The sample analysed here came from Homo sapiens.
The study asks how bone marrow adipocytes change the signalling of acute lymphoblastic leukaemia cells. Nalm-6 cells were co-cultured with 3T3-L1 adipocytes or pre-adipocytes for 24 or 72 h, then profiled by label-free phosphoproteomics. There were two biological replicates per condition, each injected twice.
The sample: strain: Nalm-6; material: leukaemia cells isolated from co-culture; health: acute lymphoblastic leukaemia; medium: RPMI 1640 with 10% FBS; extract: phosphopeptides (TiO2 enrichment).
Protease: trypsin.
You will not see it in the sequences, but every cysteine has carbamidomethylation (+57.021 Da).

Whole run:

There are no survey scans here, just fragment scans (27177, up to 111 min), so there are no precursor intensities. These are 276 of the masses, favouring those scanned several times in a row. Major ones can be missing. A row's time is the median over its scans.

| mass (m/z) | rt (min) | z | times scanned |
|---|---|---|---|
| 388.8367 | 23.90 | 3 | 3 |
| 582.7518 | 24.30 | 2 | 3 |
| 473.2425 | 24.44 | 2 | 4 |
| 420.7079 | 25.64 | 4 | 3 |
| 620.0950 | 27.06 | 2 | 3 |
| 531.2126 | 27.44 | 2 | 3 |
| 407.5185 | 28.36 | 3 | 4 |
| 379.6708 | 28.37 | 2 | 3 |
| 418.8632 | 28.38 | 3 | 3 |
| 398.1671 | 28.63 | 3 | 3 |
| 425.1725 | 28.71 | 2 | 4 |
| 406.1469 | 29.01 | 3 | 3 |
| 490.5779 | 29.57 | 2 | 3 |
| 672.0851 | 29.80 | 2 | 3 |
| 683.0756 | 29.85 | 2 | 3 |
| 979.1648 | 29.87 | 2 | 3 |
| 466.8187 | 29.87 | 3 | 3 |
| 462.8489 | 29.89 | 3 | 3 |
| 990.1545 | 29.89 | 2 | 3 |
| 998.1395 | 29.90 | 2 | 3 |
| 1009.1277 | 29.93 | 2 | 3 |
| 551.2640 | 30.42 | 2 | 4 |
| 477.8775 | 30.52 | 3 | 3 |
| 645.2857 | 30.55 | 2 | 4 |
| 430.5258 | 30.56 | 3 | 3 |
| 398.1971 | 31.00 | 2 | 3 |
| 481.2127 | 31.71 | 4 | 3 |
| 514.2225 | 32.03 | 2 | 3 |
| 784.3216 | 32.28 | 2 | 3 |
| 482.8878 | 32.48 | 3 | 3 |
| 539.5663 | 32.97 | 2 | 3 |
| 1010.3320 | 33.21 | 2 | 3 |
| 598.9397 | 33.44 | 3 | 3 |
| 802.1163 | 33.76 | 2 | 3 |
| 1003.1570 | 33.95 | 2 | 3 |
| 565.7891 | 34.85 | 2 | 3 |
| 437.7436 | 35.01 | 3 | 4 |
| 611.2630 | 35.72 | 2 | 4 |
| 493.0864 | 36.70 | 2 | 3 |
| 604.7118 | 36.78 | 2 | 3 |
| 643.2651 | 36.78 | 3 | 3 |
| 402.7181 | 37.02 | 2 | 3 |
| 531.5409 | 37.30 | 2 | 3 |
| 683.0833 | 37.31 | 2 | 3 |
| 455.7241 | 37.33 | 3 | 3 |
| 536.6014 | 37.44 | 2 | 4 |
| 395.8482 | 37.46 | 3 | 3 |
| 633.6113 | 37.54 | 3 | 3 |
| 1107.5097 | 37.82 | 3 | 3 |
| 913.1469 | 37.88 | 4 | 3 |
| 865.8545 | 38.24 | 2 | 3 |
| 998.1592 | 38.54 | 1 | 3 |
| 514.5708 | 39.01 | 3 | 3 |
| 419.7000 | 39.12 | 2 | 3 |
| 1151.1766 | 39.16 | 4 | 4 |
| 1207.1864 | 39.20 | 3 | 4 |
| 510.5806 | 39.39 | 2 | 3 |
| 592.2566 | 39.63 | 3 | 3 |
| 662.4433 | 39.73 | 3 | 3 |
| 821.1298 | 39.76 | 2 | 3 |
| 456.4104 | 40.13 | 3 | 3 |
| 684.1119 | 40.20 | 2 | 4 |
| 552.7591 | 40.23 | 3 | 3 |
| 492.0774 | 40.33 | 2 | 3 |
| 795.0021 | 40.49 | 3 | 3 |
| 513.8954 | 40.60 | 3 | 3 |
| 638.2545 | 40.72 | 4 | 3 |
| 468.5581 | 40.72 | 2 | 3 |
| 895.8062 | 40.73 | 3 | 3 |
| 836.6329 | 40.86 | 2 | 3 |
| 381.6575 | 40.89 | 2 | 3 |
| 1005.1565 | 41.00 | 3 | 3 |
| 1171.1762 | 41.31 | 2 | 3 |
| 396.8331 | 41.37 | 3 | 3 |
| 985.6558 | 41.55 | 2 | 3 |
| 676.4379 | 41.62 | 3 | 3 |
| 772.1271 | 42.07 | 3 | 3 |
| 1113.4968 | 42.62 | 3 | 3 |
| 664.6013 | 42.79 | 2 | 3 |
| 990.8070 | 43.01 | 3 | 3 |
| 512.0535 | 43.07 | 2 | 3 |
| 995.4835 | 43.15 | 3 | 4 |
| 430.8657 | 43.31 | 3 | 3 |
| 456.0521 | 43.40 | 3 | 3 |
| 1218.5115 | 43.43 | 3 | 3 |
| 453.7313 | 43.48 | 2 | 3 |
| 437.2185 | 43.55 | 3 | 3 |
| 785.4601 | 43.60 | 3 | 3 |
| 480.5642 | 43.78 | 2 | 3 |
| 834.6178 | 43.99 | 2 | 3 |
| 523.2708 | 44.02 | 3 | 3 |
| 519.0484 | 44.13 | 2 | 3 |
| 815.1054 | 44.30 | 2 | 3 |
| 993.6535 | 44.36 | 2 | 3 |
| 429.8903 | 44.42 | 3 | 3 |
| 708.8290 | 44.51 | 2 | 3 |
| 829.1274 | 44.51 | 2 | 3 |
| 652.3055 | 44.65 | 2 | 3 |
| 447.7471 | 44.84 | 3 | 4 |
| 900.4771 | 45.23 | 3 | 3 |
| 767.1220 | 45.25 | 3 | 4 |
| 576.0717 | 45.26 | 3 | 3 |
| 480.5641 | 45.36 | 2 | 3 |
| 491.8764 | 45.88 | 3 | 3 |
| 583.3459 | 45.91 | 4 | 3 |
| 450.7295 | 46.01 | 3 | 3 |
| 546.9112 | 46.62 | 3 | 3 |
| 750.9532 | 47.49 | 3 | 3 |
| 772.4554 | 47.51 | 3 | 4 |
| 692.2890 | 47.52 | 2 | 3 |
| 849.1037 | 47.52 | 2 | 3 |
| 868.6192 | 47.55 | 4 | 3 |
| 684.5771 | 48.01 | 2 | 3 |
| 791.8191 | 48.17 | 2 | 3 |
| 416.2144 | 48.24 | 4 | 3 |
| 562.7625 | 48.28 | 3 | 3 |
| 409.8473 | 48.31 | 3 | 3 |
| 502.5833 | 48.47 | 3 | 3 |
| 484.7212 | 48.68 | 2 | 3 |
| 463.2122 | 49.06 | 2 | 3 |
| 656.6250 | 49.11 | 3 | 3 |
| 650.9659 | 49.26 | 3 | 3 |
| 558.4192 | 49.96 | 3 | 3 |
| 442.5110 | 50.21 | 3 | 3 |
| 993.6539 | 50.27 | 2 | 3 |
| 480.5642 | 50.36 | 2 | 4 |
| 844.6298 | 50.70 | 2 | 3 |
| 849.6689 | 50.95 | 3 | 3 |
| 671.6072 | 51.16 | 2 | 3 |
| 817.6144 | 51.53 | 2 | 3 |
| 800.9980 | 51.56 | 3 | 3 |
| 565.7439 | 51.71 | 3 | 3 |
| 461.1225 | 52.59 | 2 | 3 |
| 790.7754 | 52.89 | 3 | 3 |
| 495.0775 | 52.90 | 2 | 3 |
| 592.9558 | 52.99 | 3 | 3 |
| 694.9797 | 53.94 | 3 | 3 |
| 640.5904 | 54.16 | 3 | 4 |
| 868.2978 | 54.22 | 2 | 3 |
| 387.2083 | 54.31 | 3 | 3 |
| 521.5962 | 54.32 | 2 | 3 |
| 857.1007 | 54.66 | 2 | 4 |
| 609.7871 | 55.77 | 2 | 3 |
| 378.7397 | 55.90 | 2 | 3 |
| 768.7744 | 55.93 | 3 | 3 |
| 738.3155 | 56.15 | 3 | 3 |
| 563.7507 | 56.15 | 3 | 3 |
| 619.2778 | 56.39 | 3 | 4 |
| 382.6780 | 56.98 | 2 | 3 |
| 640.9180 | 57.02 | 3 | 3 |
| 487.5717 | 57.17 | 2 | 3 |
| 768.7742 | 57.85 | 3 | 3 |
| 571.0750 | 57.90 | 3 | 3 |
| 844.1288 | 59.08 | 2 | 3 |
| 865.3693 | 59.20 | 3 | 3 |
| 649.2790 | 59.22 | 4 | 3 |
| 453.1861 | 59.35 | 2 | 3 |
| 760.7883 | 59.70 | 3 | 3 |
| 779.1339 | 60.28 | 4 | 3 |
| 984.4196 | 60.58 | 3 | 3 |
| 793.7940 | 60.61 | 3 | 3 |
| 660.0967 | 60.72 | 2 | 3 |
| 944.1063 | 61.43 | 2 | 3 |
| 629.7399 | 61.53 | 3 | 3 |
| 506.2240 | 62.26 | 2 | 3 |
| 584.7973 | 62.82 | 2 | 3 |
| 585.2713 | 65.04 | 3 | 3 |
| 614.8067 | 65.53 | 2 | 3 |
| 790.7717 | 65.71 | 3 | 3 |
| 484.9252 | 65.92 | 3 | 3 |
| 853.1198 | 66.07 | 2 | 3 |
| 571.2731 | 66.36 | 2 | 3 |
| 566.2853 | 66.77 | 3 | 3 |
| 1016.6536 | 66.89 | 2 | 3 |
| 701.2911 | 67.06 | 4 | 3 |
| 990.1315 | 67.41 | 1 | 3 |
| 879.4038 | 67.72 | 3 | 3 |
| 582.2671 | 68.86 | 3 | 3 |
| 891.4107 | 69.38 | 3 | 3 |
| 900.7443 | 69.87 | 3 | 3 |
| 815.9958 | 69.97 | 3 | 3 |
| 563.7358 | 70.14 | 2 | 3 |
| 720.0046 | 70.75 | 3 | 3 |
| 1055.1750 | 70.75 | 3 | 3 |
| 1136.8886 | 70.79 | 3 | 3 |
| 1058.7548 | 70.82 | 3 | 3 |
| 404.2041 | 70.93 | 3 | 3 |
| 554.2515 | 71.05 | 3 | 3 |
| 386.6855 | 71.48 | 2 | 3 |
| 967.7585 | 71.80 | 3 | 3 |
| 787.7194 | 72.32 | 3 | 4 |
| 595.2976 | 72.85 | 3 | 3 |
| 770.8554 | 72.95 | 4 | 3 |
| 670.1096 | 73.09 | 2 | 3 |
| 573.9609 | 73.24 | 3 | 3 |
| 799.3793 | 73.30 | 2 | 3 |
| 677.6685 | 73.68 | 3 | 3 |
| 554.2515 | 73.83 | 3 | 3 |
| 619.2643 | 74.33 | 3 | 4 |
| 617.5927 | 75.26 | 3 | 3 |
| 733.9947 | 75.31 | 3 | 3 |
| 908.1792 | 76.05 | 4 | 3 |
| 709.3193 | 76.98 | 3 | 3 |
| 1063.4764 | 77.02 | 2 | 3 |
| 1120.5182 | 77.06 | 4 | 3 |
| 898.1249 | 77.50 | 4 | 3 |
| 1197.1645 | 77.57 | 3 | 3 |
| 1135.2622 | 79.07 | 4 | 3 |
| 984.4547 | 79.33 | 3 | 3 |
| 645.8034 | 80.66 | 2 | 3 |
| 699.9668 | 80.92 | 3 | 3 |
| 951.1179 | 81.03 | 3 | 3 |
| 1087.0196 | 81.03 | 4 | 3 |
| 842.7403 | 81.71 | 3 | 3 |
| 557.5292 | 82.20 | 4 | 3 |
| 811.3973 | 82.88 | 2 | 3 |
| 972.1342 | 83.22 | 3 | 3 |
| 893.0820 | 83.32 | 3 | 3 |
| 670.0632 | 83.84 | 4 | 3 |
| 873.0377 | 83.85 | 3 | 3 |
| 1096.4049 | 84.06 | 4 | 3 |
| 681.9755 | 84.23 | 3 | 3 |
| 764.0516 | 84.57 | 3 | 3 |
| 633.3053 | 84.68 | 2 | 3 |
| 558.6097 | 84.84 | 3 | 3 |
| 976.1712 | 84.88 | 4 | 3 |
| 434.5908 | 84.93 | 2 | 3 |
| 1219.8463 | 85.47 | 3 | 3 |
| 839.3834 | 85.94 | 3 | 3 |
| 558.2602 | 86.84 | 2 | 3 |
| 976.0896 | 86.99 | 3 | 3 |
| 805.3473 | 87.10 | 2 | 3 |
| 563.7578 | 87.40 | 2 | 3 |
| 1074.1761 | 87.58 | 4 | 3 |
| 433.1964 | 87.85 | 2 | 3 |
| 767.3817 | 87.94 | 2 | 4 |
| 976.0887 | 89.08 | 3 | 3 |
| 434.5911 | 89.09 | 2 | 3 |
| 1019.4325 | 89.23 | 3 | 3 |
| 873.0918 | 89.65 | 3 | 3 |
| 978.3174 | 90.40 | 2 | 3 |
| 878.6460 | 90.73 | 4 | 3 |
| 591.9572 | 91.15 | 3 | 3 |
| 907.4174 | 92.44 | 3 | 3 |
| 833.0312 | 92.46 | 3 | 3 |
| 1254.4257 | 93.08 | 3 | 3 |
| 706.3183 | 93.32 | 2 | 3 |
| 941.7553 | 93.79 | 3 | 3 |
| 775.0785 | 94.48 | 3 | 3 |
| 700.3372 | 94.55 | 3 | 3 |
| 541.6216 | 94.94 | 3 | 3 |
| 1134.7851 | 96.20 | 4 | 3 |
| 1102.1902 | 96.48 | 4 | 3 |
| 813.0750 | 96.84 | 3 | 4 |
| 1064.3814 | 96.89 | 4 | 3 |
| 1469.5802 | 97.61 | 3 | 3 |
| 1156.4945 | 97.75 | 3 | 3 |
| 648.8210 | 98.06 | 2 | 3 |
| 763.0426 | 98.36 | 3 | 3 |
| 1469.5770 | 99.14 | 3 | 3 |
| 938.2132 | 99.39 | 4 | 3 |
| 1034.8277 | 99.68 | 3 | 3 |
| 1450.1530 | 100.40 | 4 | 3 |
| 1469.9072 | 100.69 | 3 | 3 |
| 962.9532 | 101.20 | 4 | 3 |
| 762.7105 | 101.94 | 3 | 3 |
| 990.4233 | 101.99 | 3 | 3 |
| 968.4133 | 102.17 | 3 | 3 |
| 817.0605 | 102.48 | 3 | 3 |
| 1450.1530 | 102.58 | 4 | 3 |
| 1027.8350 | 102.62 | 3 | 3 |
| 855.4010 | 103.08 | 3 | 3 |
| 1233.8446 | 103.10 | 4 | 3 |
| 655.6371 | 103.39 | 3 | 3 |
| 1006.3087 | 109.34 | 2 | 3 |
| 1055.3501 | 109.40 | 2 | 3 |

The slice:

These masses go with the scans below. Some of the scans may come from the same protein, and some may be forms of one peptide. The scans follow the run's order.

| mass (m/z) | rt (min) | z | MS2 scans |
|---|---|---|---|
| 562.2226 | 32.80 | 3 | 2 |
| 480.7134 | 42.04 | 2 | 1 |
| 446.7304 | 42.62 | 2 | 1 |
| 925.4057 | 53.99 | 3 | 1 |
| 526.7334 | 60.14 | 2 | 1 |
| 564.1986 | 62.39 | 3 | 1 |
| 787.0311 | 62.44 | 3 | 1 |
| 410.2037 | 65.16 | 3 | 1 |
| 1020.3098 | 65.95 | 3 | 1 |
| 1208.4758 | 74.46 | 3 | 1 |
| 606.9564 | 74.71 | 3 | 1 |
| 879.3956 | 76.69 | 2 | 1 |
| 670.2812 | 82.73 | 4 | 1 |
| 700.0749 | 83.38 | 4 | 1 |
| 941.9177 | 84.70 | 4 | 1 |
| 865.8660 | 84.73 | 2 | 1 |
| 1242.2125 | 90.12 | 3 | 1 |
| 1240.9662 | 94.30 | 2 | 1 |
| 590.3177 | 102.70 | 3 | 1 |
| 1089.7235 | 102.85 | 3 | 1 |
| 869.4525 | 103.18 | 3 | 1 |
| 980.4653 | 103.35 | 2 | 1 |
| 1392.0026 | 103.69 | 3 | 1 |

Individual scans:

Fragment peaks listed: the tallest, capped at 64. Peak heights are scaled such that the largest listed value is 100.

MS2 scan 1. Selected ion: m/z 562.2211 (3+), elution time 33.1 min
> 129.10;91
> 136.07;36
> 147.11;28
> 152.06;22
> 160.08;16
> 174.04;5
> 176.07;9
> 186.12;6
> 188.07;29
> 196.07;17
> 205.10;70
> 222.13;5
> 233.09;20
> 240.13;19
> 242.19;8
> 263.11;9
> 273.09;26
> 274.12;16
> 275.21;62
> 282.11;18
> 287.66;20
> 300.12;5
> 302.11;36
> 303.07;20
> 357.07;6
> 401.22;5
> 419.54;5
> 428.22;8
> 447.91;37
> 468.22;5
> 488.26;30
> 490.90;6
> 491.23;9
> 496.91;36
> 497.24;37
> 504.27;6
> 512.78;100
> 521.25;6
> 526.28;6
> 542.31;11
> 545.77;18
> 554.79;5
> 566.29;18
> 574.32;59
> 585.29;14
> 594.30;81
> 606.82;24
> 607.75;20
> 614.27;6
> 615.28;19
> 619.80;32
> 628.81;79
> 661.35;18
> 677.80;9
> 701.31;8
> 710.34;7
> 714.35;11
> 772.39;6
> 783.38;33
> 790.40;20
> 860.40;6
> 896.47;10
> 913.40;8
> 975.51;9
Top candidate: S[Phospho]YS[Phospho]PDGKESPSDKK [high]
From: Matrin-3 (MATR3, P43243)
Peaks accounted for:
ion	m/z
y1-18	129.10
y1	147.11
b2-98	233.09
y2	275.21
int(PSD-18)	282.11
y5(2+)	287.66
int(PSD)	300.12
a2	303.07
int(PSDK)	428.22
y9(2+)	488.26
y10(2+)	545.77
y5	574.32
y11-18(2+)	585.29
y11(2+)	594.30
y12-98(2+)	628.81
y6	661.35
y12(2+)	677.80
y13-98(2+)	710.34
y7	790.40
y9	975.51

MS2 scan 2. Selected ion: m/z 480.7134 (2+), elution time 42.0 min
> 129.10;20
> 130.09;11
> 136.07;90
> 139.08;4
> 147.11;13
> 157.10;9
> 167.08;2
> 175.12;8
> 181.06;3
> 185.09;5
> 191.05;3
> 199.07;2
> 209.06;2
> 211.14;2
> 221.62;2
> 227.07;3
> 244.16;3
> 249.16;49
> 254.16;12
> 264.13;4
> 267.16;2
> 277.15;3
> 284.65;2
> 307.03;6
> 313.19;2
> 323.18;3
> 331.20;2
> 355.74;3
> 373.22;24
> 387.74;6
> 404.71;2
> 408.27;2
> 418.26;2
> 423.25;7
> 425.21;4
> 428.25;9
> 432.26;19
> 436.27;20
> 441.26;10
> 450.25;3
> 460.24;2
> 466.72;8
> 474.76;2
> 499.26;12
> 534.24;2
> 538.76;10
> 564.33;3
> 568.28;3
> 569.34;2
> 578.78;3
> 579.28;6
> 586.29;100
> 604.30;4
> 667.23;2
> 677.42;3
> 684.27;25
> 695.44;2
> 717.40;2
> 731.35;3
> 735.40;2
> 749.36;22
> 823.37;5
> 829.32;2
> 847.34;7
Top candidate: LYSGS[Phospho]PTR [fairly high]
From: GATOR2 complex protein WDR59 (WDR59, Q6PJI9)
Peaks accounted for:
ion	m/z
Imm-Y	136.07
y1	175.12
y4-98(2+)	221.62
a2	249.16
b2	277.15
y3	373.22
y5-98	499.26
y6-98	586.29
y6	684.27
y7-98	749.36
y7-18	829.32
y7	847.34

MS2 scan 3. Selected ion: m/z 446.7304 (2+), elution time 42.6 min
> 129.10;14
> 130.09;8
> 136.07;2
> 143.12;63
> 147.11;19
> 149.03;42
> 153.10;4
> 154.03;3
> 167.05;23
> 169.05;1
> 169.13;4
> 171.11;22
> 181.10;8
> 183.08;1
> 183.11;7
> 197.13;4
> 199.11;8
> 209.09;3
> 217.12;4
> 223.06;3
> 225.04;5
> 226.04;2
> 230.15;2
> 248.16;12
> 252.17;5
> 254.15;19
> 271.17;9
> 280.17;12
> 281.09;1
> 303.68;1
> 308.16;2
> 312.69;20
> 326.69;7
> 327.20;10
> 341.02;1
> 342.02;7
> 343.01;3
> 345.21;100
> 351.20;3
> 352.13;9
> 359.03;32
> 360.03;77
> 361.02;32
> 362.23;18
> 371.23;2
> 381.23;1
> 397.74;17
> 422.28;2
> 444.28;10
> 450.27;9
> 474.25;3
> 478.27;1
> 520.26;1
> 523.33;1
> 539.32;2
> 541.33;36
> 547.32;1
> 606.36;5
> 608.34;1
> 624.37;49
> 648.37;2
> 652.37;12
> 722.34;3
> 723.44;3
Top candidate: AVT[Phospho]PVPTK [high]
From: La-related protein 1 (LARP1, Q6PKG0)
Peaks accounted for:
ion	m/z
y1-18	129.10
y1-17	130.09
a2	143.12
y1	147.11
b2-18	153.10
int(PV-28)	169.13
b2	171.11
int(PT-18)	181.10
int(PV)	197.13
int(PT)	199.11
y2-18	230.15
y2	248.16
b3-98	254.15
y5(2+)	271.17
int(VT[Phospho])	281.09
y6-98(2+)	312.69
y3-18	327.20
y3	345.21
b4-98	351.20
b3	352.13
y7-98(2+)	362.23
prec-98(2+)	397.74
y4	444.28
b5-98	450.27
y5-18	523.33
y5	541.33
b6-98	547.32
y6-98	624.37
b7-98	648.37
y6	722.34
y7-98	723.44

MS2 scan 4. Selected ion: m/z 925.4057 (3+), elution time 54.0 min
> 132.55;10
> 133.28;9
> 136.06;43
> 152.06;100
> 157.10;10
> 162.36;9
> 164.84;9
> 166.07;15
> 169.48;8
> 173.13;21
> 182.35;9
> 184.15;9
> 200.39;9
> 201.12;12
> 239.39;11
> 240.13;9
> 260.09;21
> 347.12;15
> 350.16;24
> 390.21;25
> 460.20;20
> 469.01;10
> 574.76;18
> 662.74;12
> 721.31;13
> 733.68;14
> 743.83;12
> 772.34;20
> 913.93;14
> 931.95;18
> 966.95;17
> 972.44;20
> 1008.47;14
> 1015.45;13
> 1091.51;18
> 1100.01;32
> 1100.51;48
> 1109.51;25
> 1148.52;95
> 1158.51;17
Top candidate: LSSGDPSTS[Phospho]PSLSQTTPSKDTDDQSR [medium]; alternatively LSSGDPS[Phospho]TSPSLSQTTPSKDTDDQSR [very low]
Positional isomers that this scan does not fully resolve.
From: Protein phosphatase EYA3 (EYA3, Q99504), if the peptide is right
Peaks accounted for (best match):
ion	m/z
a2	173.13
b2	201.12
int(SGD)	260.09
int(SSGD)	347.12
y3	390.21
b5	460.20
y10(2+)	574.76
y6	721.31
y17(2+)	931.95
y18(2+)	1015.45
y10	1148.52

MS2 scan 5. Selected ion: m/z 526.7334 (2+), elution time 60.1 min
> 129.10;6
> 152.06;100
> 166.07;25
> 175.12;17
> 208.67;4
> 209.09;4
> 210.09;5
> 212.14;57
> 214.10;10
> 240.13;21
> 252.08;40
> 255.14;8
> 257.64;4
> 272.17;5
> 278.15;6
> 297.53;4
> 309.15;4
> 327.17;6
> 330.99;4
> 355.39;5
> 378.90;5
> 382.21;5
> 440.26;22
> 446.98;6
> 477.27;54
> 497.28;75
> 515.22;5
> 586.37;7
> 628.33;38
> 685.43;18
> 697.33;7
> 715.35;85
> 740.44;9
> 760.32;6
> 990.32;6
Top candidate: GS[Phospho]LSMGPAPR [high]
From: RAS protein activator like-3 (RASAL3, Q86YV0)
Peaks accounted for:
ion	m/z
y1	175.12
b3-98	240.13
y2-17	255.14
y2	272.17
b4-98	327.17
y4	440.26
y5	497.28
y6	628.33
y7	715.35

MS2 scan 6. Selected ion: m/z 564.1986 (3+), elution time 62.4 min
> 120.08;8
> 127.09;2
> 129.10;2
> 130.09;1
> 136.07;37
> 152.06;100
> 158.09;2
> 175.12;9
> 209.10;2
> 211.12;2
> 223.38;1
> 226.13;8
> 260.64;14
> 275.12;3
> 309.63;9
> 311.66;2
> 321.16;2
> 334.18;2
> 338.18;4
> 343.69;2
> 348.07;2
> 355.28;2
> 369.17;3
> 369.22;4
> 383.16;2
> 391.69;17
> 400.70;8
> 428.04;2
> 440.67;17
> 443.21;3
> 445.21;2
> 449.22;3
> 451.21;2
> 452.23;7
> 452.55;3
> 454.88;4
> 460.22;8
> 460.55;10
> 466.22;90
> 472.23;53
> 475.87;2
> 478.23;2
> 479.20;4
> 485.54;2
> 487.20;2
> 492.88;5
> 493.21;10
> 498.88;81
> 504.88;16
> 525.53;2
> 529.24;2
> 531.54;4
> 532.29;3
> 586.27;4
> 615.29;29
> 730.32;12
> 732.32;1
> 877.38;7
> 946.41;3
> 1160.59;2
Top candidate: S[Phospho]RS[Phospho]RS[Phospho]FDYNYR [high]
From: Serine/arginine-rich splicing factor 10 (SRSF10, O75494)
Peaks accounted for:
ion	m/z
Imm-F	120.08
y1-17	158.09
y1	175.12
b2-98	226.13
b4-98(2+)	275.12
y2-17	321.16
y2	338.18
y3	452.23
prec-98(3+)	531.54
y4	615.29
y5	730.32
y6	877.38
y7-98	946.41

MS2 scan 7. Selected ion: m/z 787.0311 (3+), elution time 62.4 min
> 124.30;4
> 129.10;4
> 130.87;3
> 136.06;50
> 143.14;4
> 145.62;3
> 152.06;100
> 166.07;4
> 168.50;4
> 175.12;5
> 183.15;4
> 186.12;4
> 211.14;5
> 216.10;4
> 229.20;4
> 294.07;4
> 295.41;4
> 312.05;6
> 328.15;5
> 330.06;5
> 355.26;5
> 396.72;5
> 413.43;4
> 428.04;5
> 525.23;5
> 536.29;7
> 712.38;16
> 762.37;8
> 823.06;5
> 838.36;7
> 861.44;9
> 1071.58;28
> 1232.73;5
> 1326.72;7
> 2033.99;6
Top candidate: TPESQPDT[Phospho]PPGTPLVSQDEKR [low]; alternatively TPES[Phospho]QPDTPPGTPLVSQDEKR [very low]; alternatively T[Phospho]PESQPDTPPGTPLVSQDEKR [very low]
Positional isomers that this scan does not fully resolve.
From: Bifunctional polynucleotide phosphatase/kinase (PNKP, Q96T60)
Peaks accounted for (best match):
ion	m/z
y1	175.12
b3	328.15
b5-18	525.23
y9(2+)	536.29
y13(2+)	712.38
y6	762.37
b8-98	838.36
y7	861.44
y9	1071.58
y12	1326.72

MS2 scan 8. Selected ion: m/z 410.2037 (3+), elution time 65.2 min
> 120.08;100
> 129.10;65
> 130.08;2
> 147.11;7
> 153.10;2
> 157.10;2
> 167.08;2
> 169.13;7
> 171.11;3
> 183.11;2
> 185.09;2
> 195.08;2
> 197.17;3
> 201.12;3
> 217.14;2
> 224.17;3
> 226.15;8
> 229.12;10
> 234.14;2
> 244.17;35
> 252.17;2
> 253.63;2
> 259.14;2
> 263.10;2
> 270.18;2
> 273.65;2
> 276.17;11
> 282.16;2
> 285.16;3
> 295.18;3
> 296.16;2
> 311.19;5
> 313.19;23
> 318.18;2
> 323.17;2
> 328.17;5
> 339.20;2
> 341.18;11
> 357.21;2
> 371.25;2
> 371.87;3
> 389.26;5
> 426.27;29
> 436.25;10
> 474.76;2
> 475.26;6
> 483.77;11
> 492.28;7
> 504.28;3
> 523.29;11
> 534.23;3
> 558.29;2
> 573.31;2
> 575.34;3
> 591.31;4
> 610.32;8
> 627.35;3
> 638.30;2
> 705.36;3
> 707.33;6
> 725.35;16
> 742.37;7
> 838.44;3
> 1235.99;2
Top candidate: FKIDSNIS[Phospho]PK [high]
From: ESF1 homolog (ESF1, Q9H501)
Peaks accounted for:
ion	m/z
Imm-F	120.08
y1-18	129.10
y1	147.11
y3-98(2+)	157.10
int(ID-28)	201.12
y2-18	226.15
int(ID)	229.12
y2	244.17
b2-17	259.14
b2	276.17
b5(2+)	296.16
y3-98	313.19
int(KID)	357.21
b3-18	371.25
b3	389.26
y4-98	426.27
y9-98(2+)	492.28
b4	504.28
b5-18	573.31
b5	591.31
y6-98	627.35
y5	638.30
b6	705.36
y7-98	742.37

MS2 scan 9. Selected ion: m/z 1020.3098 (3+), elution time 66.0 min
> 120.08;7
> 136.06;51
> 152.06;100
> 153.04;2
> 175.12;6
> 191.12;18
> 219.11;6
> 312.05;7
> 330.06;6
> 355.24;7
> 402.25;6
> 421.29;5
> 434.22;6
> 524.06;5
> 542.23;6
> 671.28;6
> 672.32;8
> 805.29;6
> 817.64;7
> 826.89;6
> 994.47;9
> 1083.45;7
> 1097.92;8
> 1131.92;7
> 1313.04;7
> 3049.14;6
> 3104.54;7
Top candidate: AFGES[Phospho]S[Phospho]T[Phospho]ES[Phospho]DEEEEEGCGHTHCVR [medium]
From: E3 ubiquitin-protein ligase PPP1R11 (PPP1R11, O60927), if the peptide is right
Peaks accounted for:
ion	m/z
Imm-F	120.08
y1	175.12
a2	191.12
b2	219.11
y3	434.22
y9(2+)	542.23
y11(2+)	671.28
y5	672.32
y9	1083.45

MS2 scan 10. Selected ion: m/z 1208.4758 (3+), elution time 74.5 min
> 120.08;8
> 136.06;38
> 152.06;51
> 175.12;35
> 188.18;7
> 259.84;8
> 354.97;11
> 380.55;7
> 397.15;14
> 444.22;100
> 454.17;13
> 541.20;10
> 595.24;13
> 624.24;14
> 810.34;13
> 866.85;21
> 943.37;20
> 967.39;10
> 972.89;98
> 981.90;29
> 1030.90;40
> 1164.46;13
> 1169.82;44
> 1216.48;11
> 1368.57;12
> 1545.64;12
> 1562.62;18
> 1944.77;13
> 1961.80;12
Top candidate: DSGHGSTSVDSEGFSIPDTGSHCSSEYAASS[Phospho]PGDR [medium]; alternatively DSGHGSTSVDSEGFSIPDTGSHCSSEYAAS[Phospho]SPGDR [very low]
Positional isomers that this scan does not fully resolve.
From: Mismatch repair endonuclease PMS2 (PMS2, P54278)
Peaks accounted for (best match):
ion	m/z
Imm-F	120.08
y1	175.12
b4	397.15
y4	444.22
b5	454.17
b6	541.20
b7-18	624.24
b9-18	810.34
b10	943.37
b20(2+)	967.39
y19-98(2+)	981.90
y19(2+)	1030.90
b13	1216.48
y13-98	1368.57
b16-18	1545.64

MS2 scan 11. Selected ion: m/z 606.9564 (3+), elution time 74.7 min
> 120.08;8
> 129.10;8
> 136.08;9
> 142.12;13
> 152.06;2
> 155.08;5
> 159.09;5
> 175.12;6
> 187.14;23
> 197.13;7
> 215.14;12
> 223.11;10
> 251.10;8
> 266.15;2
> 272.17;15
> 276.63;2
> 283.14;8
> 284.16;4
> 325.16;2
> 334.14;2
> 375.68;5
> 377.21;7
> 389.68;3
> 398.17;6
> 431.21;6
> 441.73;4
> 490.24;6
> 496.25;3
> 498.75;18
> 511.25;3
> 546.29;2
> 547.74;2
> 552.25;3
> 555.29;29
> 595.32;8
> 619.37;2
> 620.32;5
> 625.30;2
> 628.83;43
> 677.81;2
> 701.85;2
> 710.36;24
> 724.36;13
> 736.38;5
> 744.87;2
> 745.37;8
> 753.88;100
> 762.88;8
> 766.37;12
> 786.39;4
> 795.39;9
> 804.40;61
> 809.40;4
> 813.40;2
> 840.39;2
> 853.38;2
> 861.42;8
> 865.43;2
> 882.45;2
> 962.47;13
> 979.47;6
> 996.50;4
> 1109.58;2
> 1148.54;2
Top candidate: ITSYFLNEGS[Phospho]QARPR [high]
From: Ribonuclease H2 subunit A (RNASEH2A, O75792)
Peaks accounted for:
ion	m/z
Imm-F	120.08
Imm-Y	136.08
y1	175.12
a2	187.14
b2-18	197.13
b2	215.14
int(SY-28)	223.11
int(SY)	251.10
y2	272.17
b3-18	284.16
y7-98(2+)	377.21
int(SYF)	398.17
y8-98(2+)	441.73
y9-98(2+)	498.75
y9(2+)	547.74
y10-98(2+)	555.29
y11-98(2+)	628.83
y11(2+)	677.81
y12-98(2+)	710.36
y13-98(2+)	753.88
y14-98(2+)	804.40
y14(2+)	853.38
y8-98	882.45
y9-98	996.50
y10-98	1109.58

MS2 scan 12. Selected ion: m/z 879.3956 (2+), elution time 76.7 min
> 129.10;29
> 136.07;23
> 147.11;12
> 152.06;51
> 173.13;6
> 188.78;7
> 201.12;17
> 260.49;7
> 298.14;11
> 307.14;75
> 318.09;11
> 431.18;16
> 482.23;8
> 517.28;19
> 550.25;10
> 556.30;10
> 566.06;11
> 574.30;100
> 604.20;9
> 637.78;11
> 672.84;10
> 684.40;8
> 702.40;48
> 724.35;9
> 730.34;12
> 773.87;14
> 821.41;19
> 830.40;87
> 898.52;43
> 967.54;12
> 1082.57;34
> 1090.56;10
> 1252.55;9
Top candidate: LSDDFDS[Phospho]PVKGPLCK [high]
From: Remodeling and spacing factor 1 (RSF1, Q96T23)
Peaks accounted for:
ion	m/z
y1-18	129.10
y1	147.11
a2	173.13
b2	201.12
b3-18	298.14
y2	307.14
int(SDD)	318.09
b4	431.18
y4	517.28
y5	574.30
y6	702.40
y13-98(2+)	730.34
y14-98(2+)	773.87
prec-98(2+)	830.40
y8	898.52
y9-98	967.54
y10-98	1082.57

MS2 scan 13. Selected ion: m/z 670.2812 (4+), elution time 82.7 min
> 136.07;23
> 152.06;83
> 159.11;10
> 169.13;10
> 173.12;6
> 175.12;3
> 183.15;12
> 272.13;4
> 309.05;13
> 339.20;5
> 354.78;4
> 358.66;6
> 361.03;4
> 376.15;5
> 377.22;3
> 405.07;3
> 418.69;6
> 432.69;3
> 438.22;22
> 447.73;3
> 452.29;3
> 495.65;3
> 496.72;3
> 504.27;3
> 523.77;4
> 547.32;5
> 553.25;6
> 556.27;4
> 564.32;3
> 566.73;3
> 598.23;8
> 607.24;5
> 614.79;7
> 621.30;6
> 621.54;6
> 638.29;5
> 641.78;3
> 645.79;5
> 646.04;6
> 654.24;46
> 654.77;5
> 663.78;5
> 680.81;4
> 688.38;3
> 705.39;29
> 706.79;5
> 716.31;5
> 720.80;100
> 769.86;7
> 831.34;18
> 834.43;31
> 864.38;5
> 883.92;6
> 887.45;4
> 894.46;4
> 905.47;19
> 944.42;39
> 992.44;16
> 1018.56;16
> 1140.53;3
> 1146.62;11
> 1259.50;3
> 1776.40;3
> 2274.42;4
Top candidate: RDS[Phospho]FDDRGPSLNPVLDYDHGS[Phospho]R [medium]; alternatively RDSFDDRGPS[Phospho]LNPVLDYDHGS[Phospho]R [very low]
Positional isomers that this scan does not fully resolve.
From: Matrin-3 (MATR3, P43243)
Peaks accounted for (best match):
ion	m/z
y1	175.12
b2	272.13
y6-98(2+)	358.66
b9(3+)	376.15
y4-98	438.22
y5-98	553.25
b10-18(2+)	598.23
b10(2+)	607.24
b11-98(2+)	614.79
prec-98(4+)	645.79
prec-98(4+) isotope	646.04
b11-18(2+)	654.77
b11(2+)	663.78
y6-98	716.31
b12(2+)	720.80
b14-98(2+)	769.86
y7-98	831.34
b16-98(2+)	883.92
y8-98	944.42

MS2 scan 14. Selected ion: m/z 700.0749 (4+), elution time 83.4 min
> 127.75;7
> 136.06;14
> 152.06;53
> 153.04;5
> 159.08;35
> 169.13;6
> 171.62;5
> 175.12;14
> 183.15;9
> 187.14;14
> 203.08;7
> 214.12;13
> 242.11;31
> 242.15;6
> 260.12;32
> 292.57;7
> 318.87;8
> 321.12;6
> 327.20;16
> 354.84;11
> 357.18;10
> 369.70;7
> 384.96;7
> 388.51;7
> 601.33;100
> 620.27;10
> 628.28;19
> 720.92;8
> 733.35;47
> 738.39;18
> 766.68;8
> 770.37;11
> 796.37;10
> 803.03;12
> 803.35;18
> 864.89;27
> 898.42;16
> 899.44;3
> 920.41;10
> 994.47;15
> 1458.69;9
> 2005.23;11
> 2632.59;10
Top candidate: TGTLQDLIQHGS[Phospho]PINNECHPSLER isolated at M+1 [fairly high]
From: Protein TASOR 2 (TASOR2, Q5VWN6)
Peaks accounted for:
ion	m/z
b2	159.08
y1	175.12
b3-18	242.11
int(LQ)	242.15
b3	260.12
int(LQD)	357.18
y6(2+)	369.70
y5	601.33
y10(2+)	628.28
y12(2+)	733.35
y6	738.39
y14-98(2+)	796.37
y15-98(2+)	864.89
y7	898.42

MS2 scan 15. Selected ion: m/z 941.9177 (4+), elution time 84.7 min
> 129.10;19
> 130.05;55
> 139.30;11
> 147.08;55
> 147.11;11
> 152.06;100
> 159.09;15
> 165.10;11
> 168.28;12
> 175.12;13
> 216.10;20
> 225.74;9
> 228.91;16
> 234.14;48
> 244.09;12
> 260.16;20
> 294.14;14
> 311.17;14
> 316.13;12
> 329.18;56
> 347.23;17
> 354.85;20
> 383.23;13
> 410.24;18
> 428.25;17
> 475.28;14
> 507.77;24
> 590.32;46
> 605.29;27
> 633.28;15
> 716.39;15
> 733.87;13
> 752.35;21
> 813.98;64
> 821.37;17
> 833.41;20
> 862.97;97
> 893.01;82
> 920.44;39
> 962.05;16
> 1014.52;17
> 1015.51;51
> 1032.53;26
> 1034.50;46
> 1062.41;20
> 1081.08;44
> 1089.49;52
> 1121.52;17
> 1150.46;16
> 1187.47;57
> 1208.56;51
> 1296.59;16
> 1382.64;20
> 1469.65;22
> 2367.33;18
Top candidate: QSLVPAHPMAPPS[Phospho]PSTTSSNNNSSSSSNSGWDQLSK [low]; alternatively QSLVPAHPMAPPSPS[Phospho]TTSSNNNSSSSSNSGWDQLSK [very low]; alternatively QSLVPAHPMAPPSPSTTS[Phospho]SNNNSSSSSNSGWDQLSK [very low]; alternatively QSLVPAHPMAPPSPSTTSS[Phospho]NNNSSSSSNSGWDQLSK [very low]
Positional isomers that this scan does not fully resolve.
From: RNA-binding motif, single-stranded-interacting protein 1 (RBMS1, P29558), if the peptide is right
Peaks accounted for (best match):
ion	m/z
y1-18	129.10
y1	147.11
Imm-W	159.09
b2	216.10
y2	234.14
b3-18	311.17
b3	329.18
y3	347.23
b4-18	410.24
b4	428.25
y4	475.28
b10-18(2+)	507.77
y5	590.32
int(PAHPMA)	605.29
y7	833.41
y8	920.44
b10-18	1014.52
b10-17	1015.51
b10	1032.53
y9	1034.50
y10	1121.52
y11	1208.56
y13	1382.64
y14	1469.65

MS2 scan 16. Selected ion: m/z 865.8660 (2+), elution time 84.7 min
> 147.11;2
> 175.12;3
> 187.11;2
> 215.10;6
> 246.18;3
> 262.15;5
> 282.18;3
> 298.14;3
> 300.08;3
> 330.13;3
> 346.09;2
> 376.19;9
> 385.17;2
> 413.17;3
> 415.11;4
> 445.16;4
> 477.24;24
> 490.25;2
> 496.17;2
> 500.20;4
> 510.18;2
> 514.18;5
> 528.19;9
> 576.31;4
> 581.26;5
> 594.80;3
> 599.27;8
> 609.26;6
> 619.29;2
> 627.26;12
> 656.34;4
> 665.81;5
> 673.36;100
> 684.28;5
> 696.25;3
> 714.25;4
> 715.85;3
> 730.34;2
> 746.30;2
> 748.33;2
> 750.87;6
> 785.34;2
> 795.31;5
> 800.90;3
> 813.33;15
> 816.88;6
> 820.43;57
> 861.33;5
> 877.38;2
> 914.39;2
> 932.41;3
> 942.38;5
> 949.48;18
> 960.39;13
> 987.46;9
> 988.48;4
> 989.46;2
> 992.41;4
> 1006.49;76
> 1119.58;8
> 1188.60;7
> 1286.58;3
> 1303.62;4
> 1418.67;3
Top candidate: VDDDS[Phospho]LGEFPVTNSR [high]
From: Zinc finger protein ubi-d4 (DPF2, Q92785)
Peaks accounted for:
ion	m/z
y1	175.12
a2	187.11
b2	215.10
y2	262.15
b3	330.13
int(DDD)	346.09
y3	376.19
b4	445.16
y4	477.24
b5-98	514.18
y5	576.31
b6-98	627.26
y6-17	656.34
y6	673.36
b7-98	684.28
b8-98	813.33
prec-98(2+)	816.88
y7	820.43
y8	949.48
b9-98	960.39
y9-18	988.48
y9-17	989.46
y9	1006.49
y10	1119.58
y11-98	1188.60
y11	1286.58
y12-98	1303.62

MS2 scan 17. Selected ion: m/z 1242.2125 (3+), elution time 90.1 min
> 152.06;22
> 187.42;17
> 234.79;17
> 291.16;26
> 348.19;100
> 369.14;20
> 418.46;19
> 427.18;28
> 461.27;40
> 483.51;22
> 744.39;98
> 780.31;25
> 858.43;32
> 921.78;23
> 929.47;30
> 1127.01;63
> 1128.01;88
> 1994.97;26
Top candidate: IEEQELSENTSLPAEEANGSLS[Phospho]EEEANGPELGSGK [very low]; alternatively IEEQELSENTSLPAEEANGS[Phospho]LSEEEANGPELGSGK [very low]; alternatively IEEQELSENTS[Phospho]LPAEEANGSLSEEEANGPELGSGK [very low]; alternatively IEEQELS[Phospho]ENTSLPAEEANGSLSEEEANGPELGSGK [very low]
Positional isomers that this scan does not fully resolve.
From: Telomerase Cajal body protein 1 (WRAP53, Q9BUR4), if the peptide is right
Peaks accounted for (best match):
ion	m/z
y3	291.16
y4	348.19
int(PAEE)	427.18
y5	461.27
y8	744.39
y9	858.43
y10	929.47

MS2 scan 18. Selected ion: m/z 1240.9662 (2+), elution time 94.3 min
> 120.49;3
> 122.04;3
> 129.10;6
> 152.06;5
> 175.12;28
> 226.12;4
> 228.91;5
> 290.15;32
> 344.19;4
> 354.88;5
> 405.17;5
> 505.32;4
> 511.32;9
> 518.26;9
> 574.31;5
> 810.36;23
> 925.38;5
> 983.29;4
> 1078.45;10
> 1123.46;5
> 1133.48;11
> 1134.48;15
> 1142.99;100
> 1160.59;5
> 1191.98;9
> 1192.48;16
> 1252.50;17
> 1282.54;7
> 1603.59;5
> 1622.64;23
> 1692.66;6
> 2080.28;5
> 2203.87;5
Top candidate: KNTFT[Phospho]AWSDEES[Phospho]DYEIDDR [low]; alternatively KNTFTAWS[Phospho]DEES[Phospho]DYEIDDR [low]
Positional isomers that this scan does not fully resolve.
From: La-related protein 1 (LARP1, Q6PKG0)
Peaks accounted for (best match):
ion	m/z
y1	175.12
b2-17	226.12
y2	290.15
b3	344.19
y3	405.17
y4	518.26
b5-98	574.31
y6	810.36
y7	925.38
y9-98	1123.46
prec-98(2+)	1191.98
prec-98(2+) isotope	1192.48
y10-98	1252.50

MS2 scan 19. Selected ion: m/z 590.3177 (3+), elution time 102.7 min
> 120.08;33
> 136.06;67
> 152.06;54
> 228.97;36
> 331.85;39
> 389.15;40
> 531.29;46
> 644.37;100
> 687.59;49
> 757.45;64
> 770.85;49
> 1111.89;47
Top candidate: ACANPAAGSVILLENLR [low]
From: Phosphoglycerate kinase 1 (PGK1, P00558), if the peptide is right
Peaks accounted for:
ion	m/z
y4	531.29
y5	644.37
y6	757.45

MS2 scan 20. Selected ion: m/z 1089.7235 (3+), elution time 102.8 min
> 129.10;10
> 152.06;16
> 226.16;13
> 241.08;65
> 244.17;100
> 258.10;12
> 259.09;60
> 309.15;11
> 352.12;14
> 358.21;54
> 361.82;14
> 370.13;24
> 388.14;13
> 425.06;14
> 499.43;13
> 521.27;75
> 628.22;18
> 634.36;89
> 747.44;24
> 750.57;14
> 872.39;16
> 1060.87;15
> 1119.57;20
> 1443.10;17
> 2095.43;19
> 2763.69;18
Top candidate: EEEEEEQIS[Phospho]ES[Phospho]ES[Phospho]EDEENEIIYNPK [medium]
From: Splicing factor 3A subunit 3 (SF3A3, Q12874), if the peptide is right
Peaks accounted for:
ion	m/z
y1-18	129.10
y2-18	226.16
b2-18	241.08
y2	244.17
b2	259.09
y3	358.21
b3-18	370.13
b3	388.14
y4	521.27
y5	634.36
y6	747.44
y9	1119.57

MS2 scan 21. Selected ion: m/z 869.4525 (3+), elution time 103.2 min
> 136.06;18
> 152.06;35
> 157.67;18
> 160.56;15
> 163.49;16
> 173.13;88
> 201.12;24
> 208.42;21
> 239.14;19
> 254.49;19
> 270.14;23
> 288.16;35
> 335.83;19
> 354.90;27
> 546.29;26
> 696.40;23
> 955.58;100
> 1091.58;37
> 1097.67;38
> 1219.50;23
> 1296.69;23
Top candidate: SLSLASTSRDS[Phospho]PGAVAAPLISGVEIK [low]; alternatively SLSLAS[Phospho]TSRDSPGAVAAPLISGVEIK [very low]; alternatively SLSLASTS[Phospho]RDSPGAVAAPLISGVEIK [very low]
Positional isomers that this scan does not fully resolve.
From: Intermembrane lipid transfer protein VPS13D (VPS13D, Q5THJ4), if the peptide is right
Peaks accounted for (best match):
ion	m/z
a2	173.13
b2	201.12
b3-18	270.14
b3	288.16
y9	955.58
y11	1097.67

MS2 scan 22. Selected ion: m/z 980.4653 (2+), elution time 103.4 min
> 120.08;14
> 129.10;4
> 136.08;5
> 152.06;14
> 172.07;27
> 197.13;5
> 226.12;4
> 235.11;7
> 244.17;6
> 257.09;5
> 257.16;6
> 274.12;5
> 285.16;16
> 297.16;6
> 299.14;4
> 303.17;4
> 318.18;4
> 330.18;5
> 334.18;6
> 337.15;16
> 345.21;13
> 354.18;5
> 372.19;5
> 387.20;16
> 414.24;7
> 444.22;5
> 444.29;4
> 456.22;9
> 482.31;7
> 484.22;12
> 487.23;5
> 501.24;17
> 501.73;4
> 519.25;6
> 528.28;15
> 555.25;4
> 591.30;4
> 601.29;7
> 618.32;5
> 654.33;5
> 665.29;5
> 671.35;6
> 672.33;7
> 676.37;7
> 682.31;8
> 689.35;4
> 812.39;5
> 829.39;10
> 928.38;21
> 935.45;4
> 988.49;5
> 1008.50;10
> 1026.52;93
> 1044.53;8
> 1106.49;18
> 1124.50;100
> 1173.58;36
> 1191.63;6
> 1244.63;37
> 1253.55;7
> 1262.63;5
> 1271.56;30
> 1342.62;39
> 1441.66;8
Top candidate: GNISFVAFPVSNTNS[Phospho]PTK [high]
From: Transcription factor Dp-2 (TFDP2, Q14188)
Peaks accounted for:
ion	m/z
Imm-F	120.08
y1-18	129.10
b2	172.07
int(PV)	197.13
int(SF)	235.11
a3	257.16
b3	285.16
int(FVA)	318.18
int(SFV)	334.18
y3	345.21
b4-18	354.18
b4	372.19
y4-98	414.24
b5-18	501.24
b5	519.25
y5-98	528.28
b6-17	601.29
b6	618.32
b7-18	671.35
b7-17	672.33
b7	689.35
y15-18(2+)	829.39
y8	928.38
y10-98	1026.52
y10-18	1106.49
y10	1124.50
y11-98	1173.58
y12-98	1244.63
y11-18	1253.55
y11	1271.56
y12	1342.62
y13	1441.66

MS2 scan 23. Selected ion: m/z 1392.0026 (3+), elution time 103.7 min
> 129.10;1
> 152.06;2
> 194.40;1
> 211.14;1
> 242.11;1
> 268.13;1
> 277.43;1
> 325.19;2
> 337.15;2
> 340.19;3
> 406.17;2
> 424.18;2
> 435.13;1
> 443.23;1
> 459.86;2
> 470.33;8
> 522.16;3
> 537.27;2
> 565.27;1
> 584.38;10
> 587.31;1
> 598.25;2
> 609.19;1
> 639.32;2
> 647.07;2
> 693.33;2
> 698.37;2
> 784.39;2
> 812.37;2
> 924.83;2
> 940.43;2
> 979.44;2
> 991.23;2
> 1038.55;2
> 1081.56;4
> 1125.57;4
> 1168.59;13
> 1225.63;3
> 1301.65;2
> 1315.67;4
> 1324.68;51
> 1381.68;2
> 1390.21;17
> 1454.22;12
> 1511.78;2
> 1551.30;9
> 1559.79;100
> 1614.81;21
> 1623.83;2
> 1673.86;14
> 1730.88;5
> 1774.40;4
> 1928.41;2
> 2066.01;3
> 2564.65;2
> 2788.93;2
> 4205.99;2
Top candidate: SSS[Phospho]PTSSLTQPIEMPTLSSSPTEERPTVGPGQQDNPLLK [low]; alternatively SS[Phospho]SPTSSLTQPIEMPTLSSSPTEERPTVGPGQQDNPLLK [very low]; alternatively S[Phospho]SSPTSSLTQPIEMPTLSSSPTEERPTVGPGQQDNPLLK [very low]
Positional isomers that this scan does not fully resolve.
From: Lysine-specific demethylase 3B (KDM3B, Q7LBC6)
Peaks accounted for (best match):
ion	m/z
y1-18	129.10
int(PI)	211.14
int(NPL)	325.19
int(PIE)	340.19
int(MPTL)	443.23
y4	470.33
b5-18	522.16
y5	584.38
int(PTSSLT)	587.31
b6-18	609.19
y19(2+)	1038.55
y21(2+)	1125.57
b12-98	1168.59
y23(2+)	1225.63
y25-18(2+)	1315.67
y25(2+)	1324.68
y26-17(2+)	1381.68
y26(2+)	1390.21
y29-17(2+)	1551.30
y29(2+)	1559.79
y30-18(2+)	1614.81
y30(2+)	1623.83
y32(2+)	1730.88
y33(2+)	1774.40

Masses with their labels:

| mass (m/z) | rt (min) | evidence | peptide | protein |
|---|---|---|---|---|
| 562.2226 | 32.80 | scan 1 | S[Phospho]YS[Phospho]PDGKESPSDKK | MATR3 |
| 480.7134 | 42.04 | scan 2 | LYSGS[Phospho]PTR | WDR59 |
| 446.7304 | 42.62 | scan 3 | AVT[Phospho]PVPTK | LARP1 |
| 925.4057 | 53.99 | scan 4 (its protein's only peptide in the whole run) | LSSGDPSTS[Phospho]PSLSQTTPSKDTDDQSR (uncertain) | EYA3, if the peptide is right (rests on one peptide) |
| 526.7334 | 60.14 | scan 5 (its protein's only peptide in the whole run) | GS[Phospho]LSMGPAPR | RASAL3 (rests on one peptide) |
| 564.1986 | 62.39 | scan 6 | S[Phospho]RS[Phospho]RS[Phospho]FDYNYR | SRSF10 |
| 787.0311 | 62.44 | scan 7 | TPESQPDT[Phospho]PPGTPLVSQDEKR (site uncertain) | PNKP |
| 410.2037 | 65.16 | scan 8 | FKIDSNIS[Phospho]PK | ESF1 |
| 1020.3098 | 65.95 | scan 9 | AFGES[Phospho]S[Phospho]T[Phospho]ES[Phospho]DEEEEEGCGHTHCVR (uncertain) | PPP1R11, if the peptide is right |
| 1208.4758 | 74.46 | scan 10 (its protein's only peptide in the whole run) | DSGHGSTSVDSEGFSIPDTGSHCSSEYAASS[Phospho]PGDR (site uncertain) | PMS2 (rests on one peptide) |
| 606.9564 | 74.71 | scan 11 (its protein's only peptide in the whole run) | ITSYFLNEGS[Phospho]QARPR | RNASEH2A (rests on one peptide) |
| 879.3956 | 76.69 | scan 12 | LSDDFDS[Phospho]PVKGPLCK | RSF1 |
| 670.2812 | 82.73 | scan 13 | RDS[Phospho]FDDRGPSLNPVLDYDHGS[Phospho]R (site uncertain) | MATR3 |
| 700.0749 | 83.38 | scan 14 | TGTLQDLIQHGS[Phospho]PINNECHPSLER isolated at M+1 | TASOR2 |
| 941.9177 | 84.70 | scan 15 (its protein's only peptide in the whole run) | QSLVPAHPMAPPS[Phospho]PSTTSSNNNSSSSSNSGWDQLSK (uncertain) | RBMS1, if the peptide is right (rests on one peptide) |
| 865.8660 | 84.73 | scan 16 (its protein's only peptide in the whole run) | VDDDS[Phospho]LGEFPVTNSR | DPF2 (rests on one peptide) |
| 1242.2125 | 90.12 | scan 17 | IEEQELSENTSLPAEEANGSLS[Phospho]EEEANGPELGSGK (only a guess) | WRAP53, if the peptide is right |
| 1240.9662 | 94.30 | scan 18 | KNTFT[Phospho]AWSDEES[Phospho]DYEIDDR (site uncertain) | LARP1 |
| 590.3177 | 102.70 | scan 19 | ACANPAAGSVILLENLR (uncertain) | PGK1, if the peptide is right |
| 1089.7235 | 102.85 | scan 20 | EEEEEEQIS[Phospho]ES[Phospho]ES[Phospho]EDEENEIIYNPK (uncertain) | SF3A3, if the peptide is right |
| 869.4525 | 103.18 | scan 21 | SLSLASTSRDS[Phospho]PGAVAAPLISGVEIK (only a guess) | VPS13D, if the peptide is right |
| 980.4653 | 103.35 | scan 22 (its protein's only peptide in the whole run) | GNISFVAFPVSNTNS[Phospho]PTK | TFDP2 (rests on one peptide) |
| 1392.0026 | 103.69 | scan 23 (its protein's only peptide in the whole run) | SSS[Phospho]PTSSLTQPIEMPTLSSSPTEERPTVGPGQQDNPLLK (site uncertain) | KDM3B (rests on one peptide) |

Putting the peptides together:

- Scans 1 and 13: 2 peptides of Matrin-3 (MATR3, P43243). These scans cover residues 186-207 and 596-609 of its 847 residues.
- Scans 3 and 18: 2 peptides of La-related protein 1 (LARP1, Q6PKG0). These scans cover residues 524-531 and 620-638 of its 1096 residues.